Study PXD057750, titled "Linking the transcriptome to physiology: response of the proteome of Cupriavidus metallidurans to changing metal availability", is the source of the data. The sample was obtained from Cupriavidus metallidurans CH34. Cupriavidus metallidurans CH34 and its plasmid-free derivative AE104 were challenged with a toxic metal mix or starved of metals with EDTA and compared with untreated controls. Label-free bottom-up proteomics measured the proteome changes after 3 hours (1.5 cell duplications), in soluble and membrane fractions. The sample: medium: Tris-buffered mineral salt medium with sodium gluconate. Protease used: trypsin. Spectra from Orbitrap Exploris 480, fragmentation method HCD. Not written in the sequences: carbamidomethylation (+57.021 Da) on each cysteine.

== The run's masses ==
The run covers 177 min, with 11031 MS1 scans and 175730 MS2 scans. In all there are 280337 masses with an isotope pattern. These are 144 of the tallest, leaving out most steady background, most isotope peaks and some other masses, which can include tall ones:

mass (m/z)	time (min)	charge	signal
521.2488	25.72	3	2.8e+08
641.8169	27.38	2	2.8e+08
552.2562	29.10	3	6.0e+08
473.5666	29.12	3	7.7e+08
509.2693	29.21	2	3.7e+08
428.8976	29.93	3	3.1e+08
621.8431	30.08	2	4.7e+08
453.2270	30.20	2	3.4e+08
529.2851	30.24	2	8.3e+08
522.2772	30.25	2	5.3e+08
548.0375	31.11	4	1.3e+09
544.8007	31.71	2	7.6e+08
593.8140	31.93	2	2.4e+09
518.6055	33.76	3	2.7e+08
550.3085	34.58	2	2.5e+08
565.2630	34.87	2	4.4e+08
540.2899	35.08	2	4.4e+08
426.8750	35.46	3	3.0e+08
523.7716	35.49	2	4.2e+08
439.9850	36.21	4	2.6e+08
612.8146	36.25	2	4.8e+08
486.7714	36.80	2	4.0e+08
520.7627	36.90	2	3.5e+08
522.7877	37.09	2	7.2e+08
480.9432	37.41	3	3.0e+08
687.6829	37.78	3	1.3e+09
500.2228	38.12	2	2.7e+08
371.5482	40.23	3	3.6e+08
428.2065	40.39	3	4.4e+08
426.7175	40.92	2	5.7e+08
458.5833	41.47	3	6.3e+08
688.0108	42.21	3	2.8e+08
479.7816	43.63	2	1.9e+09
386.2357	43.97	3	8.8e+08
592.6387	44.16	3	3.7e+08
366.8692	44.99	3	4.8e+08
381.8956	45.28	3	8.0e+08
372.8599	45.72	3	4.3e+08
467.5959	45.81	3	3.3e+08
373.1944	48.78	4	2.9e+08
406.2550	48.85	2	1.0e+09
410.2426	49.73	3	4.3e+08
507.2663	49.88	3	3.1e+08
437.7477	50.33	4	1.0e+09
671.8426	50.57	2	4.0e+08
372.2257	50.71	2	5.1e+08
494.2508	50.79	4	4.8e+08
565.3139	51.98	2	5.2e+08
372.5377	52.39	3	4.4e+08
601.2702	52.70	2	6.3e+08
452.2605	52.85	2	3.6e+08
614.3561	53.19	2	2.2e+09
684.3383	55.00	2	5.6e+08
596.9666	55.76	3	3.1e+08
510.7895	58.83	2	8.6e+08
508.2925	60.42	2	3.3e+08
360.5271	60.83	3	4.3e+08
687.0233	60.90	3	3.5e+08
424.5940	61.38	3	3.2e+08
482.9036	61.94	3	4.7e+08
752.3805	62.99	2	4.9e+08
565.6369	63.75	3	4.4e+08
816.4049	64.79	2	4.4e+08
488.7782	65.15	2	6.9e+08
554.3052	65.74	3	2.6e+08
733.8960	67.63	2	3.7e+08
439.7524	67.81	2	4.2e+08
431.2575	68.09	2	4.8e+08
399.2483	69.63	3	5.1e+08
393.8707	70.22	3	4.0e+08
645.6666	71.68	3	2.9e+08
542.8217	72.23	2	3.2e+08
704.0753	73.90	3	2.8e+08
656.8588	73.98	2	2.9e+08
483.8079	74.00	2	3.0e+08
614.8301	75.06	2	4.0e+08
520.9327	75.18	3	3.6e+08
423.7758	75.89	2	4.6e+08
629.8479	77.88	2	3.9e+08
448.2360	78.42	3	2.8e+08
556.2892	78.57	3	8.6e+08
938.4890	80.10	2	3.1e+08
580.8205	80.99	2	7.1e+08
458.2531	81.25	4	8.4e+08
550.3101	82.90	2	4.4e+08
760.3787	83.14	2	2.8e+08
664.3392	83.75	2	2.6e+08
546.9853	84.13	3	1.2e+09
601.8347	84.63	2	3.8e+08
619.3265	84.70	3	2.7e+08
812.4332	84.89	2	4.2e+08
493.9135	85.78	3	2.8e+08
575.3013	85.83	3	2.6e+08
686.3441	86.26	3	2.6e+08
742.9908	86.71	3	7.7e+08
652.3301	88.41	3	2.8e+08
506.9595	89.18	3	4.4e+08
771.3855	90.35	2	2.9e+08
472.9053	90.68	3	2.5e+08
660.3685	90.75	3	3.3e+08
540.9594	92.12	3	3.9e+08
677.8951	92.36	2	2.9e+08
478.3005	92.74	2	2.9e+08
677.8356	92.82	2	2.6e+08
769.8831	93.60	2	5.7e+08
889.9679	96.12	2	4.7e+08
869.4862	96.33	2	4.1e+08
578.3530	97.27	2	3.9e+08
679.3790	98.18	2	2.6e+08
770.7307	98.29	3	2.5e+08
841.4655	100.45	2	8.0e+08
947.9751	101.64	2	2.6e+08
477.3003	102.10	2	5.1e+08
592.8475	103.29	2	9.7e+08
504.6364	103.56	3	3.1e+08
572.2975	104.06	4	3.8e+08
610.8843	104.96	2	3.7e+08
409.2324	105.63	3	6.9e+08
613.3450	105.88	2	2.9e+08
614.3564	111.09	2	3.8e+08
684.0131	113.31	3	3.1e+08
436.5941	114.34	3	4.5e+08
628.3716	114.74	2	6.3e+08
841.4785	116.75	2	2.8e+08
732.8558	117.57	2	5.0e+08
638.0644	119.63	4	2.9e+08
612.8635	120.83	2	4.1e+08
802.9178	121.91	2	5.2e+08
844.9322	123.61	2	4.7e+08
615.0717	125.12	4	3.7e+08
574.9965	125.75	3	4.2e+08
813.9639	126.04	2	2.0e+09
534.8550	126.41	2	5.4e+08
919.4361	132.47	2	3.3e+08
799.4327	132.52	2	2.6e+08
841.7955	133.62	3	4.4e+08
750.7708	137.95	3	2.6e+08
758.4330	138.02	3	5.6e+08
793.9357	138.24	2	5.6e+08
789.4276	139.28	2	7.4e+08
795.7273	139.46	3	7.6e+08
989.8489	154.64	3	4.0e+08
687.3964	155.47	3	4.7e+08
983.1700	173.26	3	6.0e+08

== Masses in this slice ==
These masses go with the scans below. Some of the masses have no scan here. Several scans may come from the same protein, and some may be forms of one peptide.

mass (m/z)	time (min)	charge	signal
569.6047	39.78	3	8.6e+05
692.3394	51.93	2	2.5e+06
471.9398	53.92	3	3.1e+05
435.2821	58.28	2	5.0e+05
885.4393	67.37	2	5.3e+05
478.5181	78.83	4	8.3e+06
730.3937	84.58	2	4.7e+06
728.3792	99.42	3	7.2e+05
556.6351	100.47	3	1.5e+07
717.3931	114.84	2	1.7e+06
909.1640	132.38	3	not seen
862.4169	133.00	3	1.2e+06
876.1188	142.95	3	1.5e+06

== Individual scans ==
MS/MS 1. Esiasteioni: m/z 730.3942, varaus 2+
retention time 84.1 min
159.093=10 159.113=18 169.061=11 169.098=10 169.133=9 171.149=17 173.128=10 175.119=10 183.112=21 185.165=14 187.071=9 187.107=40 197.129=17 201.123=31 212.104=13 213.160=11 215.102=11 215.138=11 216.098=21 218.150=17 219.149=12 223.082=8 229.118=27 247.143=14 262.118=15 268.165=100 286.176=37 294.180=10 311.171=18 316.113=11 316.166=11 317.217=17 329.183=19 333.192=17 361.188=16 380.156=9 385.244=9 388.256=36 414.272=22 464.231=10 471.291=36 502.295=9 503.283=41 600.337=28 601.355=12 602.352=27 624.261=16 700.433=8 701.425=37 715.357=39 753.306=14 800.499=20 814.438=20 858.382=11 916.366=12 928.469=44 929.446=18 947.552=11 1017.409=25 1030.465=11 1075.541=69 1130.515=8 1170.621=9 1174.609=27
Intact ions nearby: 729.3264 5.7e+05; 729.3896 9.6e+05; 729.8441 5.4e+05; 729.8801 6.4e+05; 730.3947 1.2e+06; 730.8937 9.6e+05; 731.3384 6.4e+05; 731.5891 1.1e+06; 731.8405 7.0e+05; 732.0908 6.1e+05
Likeliest peptide: VSVVFNVDEGPVAK
ID confidence: almost certain
Also possible: n/a
Source protein: Outer membrane protein assembly factor BamA (yaeT, Q1LNF0)
Peak identities: {"y2": 218.150, "y3": 317.217, "y4": 414.272, "y5": 471.291, "y6": 600.337, "y7": 715.357, "y8": 814.438, "y9": 928.469, "y10": 1075.541, "y11": 1174.609, "b2": 187.107, "b3": 286.176, "b4": 385.244, "y2-NH3": 201.123, "b2-H2O": 169.098, "b3-H2O": 268.165, "a2": 159.113, "EG-H2O internal": 169.061, "PV-CO internal": 169.133, "EG internal": 187.071, "PV internal": 197.129, "VD internal": 215.102, "VF-CO internal": 219.149, "VF internal": 247.143, "FN internal": 262.118, "VFN internal": 361.188}
Likely interfering peptide: LSQITYECMWK, 2+, precursor 729.84. Ions: b3 329.183, y2 333.192, y3 464.231, y4 624.261, y5 753.306, y6 916.366, y7 1017.409

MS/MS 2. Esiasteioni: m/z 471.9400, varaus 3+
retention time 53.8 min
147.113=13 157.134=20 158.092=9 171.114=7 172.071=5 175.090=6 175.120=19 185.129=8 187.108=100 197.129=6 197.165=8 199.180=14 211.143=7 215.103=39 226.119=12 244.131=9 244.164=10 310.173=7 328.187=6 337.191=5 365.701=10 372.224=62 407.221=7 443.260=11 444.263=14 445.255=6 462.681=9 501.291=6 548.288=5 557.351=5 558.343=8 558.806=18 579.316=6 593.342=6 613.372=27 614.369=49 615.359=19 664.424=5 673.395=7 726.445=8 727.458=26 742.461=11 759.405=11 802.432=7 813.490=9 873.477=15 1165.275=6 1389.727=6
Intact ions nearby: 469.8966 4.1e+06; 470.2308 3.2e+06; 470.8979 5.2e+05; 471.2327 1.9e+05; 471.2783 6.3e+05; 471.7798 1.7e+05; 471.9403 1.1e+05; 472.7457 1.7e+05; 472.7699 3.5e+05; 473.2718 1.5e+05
Likeliest peptide: ALIDKAEQELKR
ID confidence: almost certain
Also possible: n/a
Source protein: Outer membrane protein assembly factor BamA (yaeT, Q1LNF0)
Peak identities: {"y1": 175.120, "y5": 673.395, "y6": 802.432, "y7": 873.477, "y8²⁺": 501.291, "y9²⁺": 558.806, "b2": 185.129, "y1-NH3": 158.092, "a2": 157.134}
Likely interfering peptide: DVIGLAPGAK, 2+, precursor 470.78. Ions: y1 147.113, b2 215.103, b3 328.187, y4 372.224, y5 443.260, y7 613.372

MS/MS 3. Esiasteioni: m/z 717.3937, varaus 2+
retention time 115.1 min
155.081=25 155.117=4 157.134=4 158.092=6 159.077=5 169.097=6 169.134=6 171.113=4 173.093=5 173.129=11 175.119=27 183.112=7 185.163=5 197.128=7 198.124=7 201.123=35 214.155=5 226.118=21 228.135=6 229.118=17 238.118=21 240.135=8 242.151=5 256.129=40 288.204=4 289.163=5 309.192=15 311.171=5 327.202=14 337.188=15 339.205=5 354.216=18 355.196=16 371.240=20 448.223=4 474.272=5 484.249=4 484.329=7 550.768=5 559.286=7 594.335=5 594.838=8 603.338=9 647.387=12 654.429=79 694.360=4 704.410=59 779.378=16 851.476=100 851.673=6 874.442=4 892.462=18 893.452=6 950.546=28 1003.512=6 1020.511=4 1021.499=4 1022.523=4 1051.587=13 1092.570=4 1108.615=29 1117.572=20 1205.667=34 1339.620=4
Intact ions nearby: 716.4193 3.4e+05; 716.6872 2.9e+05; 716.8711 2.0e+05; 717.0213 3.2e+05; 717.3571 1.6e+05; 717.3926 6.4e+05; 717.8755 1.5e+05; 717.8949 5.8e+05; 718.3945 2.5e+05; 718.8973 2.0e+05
Likeliest peptide: VEPGTVFGYLPVR
ID confidence: almost certain
Also possible: n/a
Source protein: Outer membrane protein assembly factor BamA (yaeT, Q1LNF0)
Peak identities: {"y1": 175.119, "y3": 371.240, "y4": 484.329, "y5": 647.387, "y6": 704.410, "y7": 851.476, "y8": 950.546, "y9": 1051.587, "y10": 1108.615, "y11": 1205.667, "y11²⁺": 603.338, "b2": 229.118, "y1-NH3": 158.092, "y3-NH3": 354.216, "y11-H2O²⁺": 594.335, "a2": 201.123, "PG internal": 155.081, "GT internal": 159.077, "PV-CO internal": 169.134, "PV internal": 197.128, "PGT-H2O internal": 238.118, "PGT internal": 256.129, "PGTV internal": 355.196, "PGTVFG internal": 559.286}

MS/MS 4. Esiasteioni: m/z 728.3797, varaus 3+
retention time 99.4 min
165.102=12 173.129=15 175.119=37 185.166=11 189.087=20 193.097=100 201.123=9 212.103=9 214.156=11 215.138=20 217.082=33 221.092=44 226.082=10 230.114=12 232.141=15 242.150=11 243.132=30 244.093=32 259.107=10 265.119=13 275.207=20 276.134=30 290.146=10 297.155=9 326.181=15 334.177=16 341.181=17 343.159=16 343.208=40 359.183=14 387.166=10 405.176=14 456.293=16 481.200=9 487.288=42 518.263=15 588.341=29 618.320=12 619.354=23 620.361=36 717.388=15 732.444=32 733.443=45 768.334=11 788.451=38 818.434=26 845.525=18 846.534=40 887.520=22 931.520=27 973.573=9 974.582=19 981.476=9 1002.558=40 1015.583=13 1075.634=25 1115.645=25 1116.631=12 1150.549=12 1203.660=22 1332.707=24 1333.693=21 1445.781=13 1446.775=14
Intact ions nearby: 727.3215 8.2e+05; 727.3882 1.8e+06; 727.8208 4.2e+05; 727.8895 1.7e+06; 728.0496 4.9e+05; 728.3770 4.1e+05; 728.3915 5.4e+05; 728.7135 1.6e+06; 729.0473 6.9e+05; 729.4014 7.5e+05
Likeliest peptide: GYLEFQIESTQVSITPDKK
ID confidence: almost certain
Also possible: n/a
Source protein: Outer membrane protein assembly factor BamA (yaeT, Q1LNF0)
Peak identities: {"y2": 275.207, "y4": 487.288, "y5": 588.341, "y7": 788.451, "y8": 887.520, "y9": 1015.583, "y10": 1116.631, "y11": 1203.660, "y12": 1332.707, "y13": 1445.781, "b2": 221.092, "b3": 334.177, "b10-H2O": 1150.549, "a2": 193.097, "PDK internal": 341.181, "EFQ-H2O internal": 387.166, "EFQ internal": 405.176, "LEFQ internal": 518.263, "y13 M+1": 1446.775}
Likely interfering peptide: SEYTQLLYIPAR, 2+, precursor 727.39. Ions: y1 175.119, b2 217.082, y3 343.208, y4 456.293, y5 619.354, y6 732.444, y7 845.525

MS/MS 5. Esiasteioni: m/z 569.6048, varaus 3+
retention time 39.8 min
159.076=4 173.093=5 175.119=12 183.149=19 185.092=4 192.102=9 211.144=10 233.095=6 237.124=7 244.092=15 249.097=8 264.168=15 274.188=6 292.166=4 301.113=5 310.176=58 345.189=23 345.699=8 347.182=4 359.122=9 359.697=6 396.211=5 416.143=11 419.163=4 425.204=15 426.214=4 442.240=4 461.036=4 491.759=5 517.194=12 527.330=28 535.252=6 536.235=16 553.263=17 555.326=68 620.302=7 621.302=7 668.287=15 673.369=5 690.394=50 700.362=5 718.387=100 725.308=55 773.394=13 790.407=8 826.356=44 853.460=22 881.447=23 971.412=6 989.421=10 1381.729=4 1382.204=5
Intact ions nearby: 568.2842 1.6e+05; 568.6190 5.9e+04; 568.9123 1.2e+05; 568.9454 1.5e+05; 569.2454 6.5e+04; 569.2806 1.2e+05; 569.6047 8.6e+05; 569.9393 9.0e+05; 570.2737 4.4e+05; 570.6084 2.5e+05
Likeliest peptide: TSRPLYYTGDQDYK
ID confidence: almost certain
Also possible: n/a
Source protein: Outer membrane protein assembly factor BamA (yaeT, Q1LNF0)
Peak identities: {"y2": 310.176, "y3": 425.204, "y4": 553.263, "y5": 668.287, "y6": 725.308, "y7": 826.356, "y8": 989.421, "b3": 345.189, "b4": 442.240, "b5": 555.326, "b6": 718.387, "b6²⁺": 359.697, "b7": 881.447, "b8²⁺": 491.759, "y2-H2O": 292.166, "y4-H2O": 535.252, "y4-NH3": 536.235, "y8-H2O": 971.412, "a5": 527.330, "a6": 690.394, "a7": 853.460, "TG internal": 159.076, "PL-CO internal": 183.149, "PL internal": 211.144, "DQ internal": 244.092, "GDQ internal": 301.113, "DQD internal": 359.122, "GDQD internal": 416.143}

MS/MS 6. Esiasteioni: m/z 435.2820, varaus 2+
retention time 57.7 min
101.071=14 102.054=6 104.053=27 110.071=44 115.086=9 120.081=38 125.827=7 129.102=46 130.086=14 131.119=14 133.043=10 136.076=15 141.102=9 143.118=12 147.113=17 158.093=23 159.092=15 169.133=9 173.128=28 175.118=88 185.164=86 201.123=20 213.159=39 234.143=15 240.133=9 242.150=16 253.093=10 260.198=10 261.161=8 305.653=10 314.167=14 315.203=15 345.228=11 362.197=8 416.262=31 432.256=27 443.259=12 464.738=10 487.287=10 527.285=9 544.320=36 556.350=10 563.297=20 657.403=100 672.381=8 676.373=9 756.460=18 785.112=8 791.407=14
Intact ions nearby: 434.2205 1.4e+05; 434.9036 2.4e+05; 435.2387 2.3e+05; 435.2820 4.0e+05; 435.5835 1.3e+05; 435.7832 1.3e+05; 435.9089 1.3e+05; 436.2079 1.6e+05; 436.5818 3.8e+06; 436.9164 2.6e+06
Likeliest peptide: LVLQAGLR
ID confidence: almost certain
Also possible: n/a
Source protein: Outer membrane protein assembly factor BamA (yaeT, Q1LNF0)
Peak identities: {"y1": 175.118, "y3": 345.228, "y4": 416.262, "y5": 544.320, "y6": 657.403, "y7": 756.460, "b2": 213.159, "y1-NH3": 158.093, "y5-NH3": 527.285, "a2": 185.164, "LQ internal": 242.150, "imm(Q)": 101.071}

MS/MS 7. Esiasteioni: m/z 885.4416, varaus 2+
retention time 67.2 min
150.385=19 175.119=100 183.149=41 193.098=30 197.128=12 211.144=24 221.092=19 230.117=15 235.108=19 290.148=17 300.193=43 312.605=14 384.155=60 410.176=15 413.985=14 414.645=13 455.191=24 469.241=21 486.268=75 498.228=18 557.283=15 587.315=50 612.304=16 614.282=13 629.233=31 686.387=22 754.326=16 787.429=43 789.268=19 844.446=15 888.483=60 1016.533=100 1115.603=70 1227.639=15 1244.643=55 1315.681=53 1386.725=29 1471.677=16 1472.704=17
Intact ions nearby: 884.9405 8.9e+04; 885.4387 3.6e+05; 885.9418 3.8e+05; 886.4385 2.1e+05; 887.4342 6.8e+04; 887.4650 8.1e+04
Likeliest peptide: GYYAAEVQTTVTPVDR
ID confidence: almost certain
Also possible: n/a
Source protein: Outer membrane protein assembly factor BamA (yaeT, Q1LNF0)
Peak identities: {"y1": 175.119, "y2": 290.148, "y4": 486.268, "y5": 587.315, "y6": 686.387, "y7": 787.429, "y8": 888.483, "y9": 1016.533, "y10": 1115.603, "y11": 1244.643, "y12": 1315.681, "y13": 1386.725, "b2": 221.092, "b3": 384.155, "b4": 455.191, "y4-NH3": 469.241, "y11-NH3": 1227.639, "a2": 193.098, "PV internal": 197.128, "YA internal": 235.108}

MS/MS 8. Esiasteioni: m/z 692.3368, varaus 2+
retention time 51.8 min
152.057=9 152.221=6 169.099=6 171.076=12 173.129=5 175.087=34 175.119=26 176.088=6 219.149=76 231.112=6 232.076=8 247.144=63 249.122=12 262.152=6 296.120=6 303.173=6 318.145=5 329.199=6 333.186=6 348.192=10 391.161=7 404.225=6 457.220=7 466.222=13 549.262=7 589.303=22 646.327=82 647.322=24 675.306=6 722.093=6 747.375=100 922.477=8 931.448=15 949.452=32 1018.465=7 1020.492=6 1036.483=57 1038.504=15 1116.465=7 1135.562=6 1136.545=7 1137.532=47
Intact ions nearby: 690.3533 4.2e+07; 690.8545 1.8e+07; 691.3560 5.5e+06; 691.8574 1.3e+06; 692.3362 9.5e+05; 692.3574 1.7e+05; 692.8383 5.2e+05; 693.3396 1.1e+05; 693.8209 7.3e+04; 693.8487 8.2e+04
Likeliest peptide: unidentified

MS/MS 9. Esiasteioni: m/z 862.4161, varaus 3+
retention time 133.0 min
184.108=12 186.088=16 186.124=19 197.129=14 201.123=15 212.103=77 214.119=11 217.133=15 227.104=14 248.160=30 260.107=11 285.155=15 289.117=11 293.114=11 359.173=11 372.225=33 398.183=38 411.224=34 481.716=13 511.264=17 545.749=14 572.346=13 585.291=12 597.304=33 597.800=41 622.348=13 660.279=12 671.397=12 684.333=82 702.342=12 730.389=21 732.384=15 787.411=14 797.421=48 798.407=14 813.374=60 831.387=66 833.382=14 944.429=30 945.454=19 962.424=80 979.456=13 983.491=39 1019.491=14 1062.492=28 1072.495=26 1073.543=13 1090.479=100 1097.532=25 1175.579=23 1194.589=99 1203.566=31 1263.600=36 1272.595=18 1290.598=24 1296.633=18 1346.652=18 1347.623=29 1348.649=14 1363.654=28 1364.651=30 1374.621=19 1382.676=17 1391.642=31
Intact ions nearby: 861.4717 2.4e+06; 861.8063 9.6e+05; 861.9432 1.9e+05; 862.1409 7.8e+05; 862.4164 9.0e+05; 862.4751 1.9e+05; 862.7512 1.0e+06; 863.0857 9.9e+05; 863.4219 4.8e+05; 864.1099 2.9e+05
Likeliest peptide: ESTLRDEMQLSTPNWLSWYTK
ID confidence: almost certain
Also possible: n/a
Source protein: Outer membrane protein assembly factor BamA (yaeT, Q1LNF0)
Peak identities: {"y2": 248.160, "y3": 411.224, "y4": 597.304, "y5": 684.333, "y6": 797.421, "y7": 983.491, "y8": 1097.532, "y9": 1194.589, "y9²⁺": 597.800, "y11": 1382.676, "b6": 702.342, "b7": 831.387, "b8": 962.424, "b8²⁺": 481.716, "b9": 1090.479, "b9²⁺": 545.749, "b10": 1203.566, "b11": 1290.598, "b12": 1391.642, "y11-H2O": 1364.651, "b5-H2O²⁺": 285.155, "b7-H2O": 813.374, "b11-H2O": 1272.595, "b12-NH3": 1374.621, "a9": 1062.492, "a10": 1175.579, "a12": 1363.654, "PN-CO internal": 184.108, "LS internal": 201.123, "PN internal": 212.103, "MQ internal": 260.107, "PNW internal": 398.183, "PNWL internal": 511.264}

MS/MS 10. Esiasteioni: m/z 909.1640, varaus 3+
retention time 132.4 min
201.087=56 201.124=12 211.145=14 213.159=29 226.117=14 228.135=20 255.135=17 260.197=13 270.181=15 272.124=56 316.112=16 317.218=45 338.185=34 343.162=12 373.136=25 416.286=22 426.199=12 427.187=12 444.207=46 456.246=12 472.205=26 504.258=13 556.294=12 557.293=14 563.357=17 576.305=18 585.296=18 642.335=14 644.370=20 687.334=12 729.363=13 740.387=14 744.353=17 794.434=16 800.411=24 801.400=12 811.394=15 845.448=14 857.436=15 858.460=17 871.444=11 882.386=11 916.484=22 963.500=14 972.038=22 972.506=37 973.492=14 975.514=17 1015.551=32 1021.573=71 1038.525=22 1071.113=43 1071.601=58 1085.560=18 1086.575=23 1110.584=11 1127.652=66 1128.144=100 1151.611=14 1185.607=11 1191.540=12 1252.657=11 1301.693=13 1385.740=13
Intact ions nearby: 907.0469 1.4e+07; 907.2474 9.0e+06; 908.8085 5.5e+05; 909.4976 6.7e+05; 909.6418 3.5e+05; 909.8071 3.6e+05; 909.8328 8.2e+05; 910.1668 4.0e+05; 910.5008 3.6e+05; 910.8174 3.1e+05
Likeliest peptide: AEDGVLVVQVEERPAISQLEFVGIK
ID confidence: almost certain
Also possible: n/a
Source protein: Outer membrane protein assembly factor BamA (yaeT, Q1LNF0)
Peak identities: {"y2": 260.197, "y3": 317.218, "y4": 416.286, "y5": 563.357, "y15²⁺": 858.460, "y17²⁺": 972.038, "y18²⁺": 1021.573, "y19²⁺": 1071.113, "y20²⁺": 1127.652, "b2": 201.087, "b3": 316.112, "b4": 373.136, "b5": 472.205, "b6": 585.296, "y6-NH3²⁺": 338.185, "a5": 444.207, "a6": 557.293, "GVL internal": 270.181, "DGV internal": 272.124, "VQVE internal": 456.246, "y20²⁺ M+1": 1128.144}
Likely interfering peptide: AGVKPDQVSEVIMGQVLTAASGQNPAR, 3+, precursor 908.48. Ions: b3 228.135, y6 642.335, y7 729.363, y9 871.444, b11 1110.584

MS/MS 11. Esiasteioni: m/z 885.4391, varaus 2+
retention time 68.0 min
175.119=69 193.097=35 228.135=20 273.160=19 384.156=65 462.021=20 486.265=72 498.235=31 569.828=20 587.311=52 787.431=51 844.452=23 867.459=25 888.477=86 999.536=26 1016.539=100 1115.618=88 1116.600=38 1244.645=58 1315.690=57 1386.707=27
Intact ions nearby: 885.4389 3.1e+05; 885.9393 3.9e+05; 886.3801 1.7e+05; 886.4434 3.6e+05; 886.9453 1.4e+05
Same precursor as scan 7. Shared peaks include scan 7's y5, y7, y8, y9, y10, y11, y12 and y13.
Likeliest peptide: GYYAAEVQTTVTPVDR
ID confidence: almost certain
Also possible: n/a
Source protein: Outer membrane protein assembly factor BamA (yaeT, Q1LNF0)
Peak identities: {"y1": 175.119, "y4": 486.265, "y5": 587.311, "y7": 787.431, "y8": 888.477, "y9": 1016.539, "y10": 1115.618, "y11": 1244.645, "y12": 1315.690, "y13": 1386.707, "b3": 384.156, "a2": 193.097, "VQ internal": 228.135}

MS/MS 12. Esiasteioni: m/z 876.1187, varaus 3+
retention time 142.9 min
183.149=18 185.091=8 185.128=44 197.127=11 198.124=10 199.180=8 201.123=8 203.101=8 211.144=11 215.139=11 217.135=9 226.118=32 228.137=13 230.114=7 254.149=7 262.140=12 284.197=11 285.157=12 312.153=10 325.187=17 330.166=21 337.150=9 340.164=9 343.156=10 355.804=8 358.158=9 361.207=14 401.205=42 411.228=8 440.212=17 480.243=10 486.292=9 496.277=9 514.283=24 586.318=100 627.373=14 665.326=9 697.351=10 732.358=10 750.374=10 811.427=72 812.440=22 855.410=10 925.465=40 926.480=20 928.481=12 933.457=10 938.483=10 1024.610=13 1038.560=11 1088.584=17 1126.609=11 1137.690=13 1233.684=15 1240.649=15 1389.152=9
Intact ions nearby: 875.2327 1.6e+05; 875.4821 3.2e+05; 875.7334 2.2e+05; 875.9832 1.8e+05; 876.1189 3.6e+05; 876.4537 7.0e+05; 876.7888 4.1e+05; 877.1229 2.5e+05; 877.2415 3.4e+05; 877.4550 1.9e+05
Likeliest peptide: AITDLLGTYGYAFTTINPQPQVDK
ID confidence: highly likely
Also possible: n/a
Source protein: Outer membrane protein assembly factor BamA (yaeT, Q1LNF0)
Peak identities: {"y2": 262.140, "y3": 361.207, "y5": 586.318, "y7": 811.427, "y8": 925.465, "y9": 1038.560, "y11": 1240.649, "b2": 185.128, "b4": 401.205, "b5": 514.283, "b6": 627.373, "y6-NH3": 697.351, "b5-H2O": 496.277, "a5": 486.292, "TT-H2O internal": 185.091, "IT-H2O internal": 197.127, "PQ-CO internal": 198.124, "TT internal": 203.101, "IT internal": 215.139, "PQ internal": 226.118, "LLG internal": 284.197, "ITD-H2O internal": 312.153, "INP internal": 325.187, "ITD internal": 330.166, "NPQ internal": 340.164, "PQVD internal": 440.212, "PQPQVD internal": 665.326}

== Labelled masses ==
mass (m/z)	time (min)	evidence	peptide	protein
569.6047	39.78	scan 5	TSRPLYYTGDQDYK	yaeT
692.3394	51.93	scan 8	unknown	-
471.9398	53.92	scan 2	ALIDKAEQELKR	yaeT
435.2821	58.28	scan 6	LVLQAGLR	yaeT
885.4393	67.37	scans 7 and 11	GYYAAEVQTTVTPVDR	yaeT
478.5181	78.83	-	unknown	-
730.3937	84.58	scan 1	VSVVFNVDEGPVAK	yaeT
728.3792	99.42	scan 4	GYLEFQIESTQVSITPDKK	yaeT
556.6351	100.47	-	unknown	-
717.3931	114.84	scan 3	VEPGTVFGYLPVR	yaeT
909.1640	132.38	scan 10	AEDGVLVVQVEERPAISQLEFVGIK	yaeT
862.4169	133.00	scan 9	ESTLRDEMQLSTPNWLSWYTK	yaeT
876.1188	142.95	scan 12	AITDLLGTYGYAFTTINPQPQVDK	yaeT

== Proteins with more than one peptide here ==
- Scans 1, 2, 3, 4, 5, 6, 7, 9, 10, 11 and 12: 10 peptides of Outer membrane protein assembly factor BamA (yaeT, Q1LNF0). These scans cover residues 65-77, 107-131, 156-167, 173-188, 191-204, 218-238, 262-280, 335-358, 466-473 and 521-534 of its 791 residues.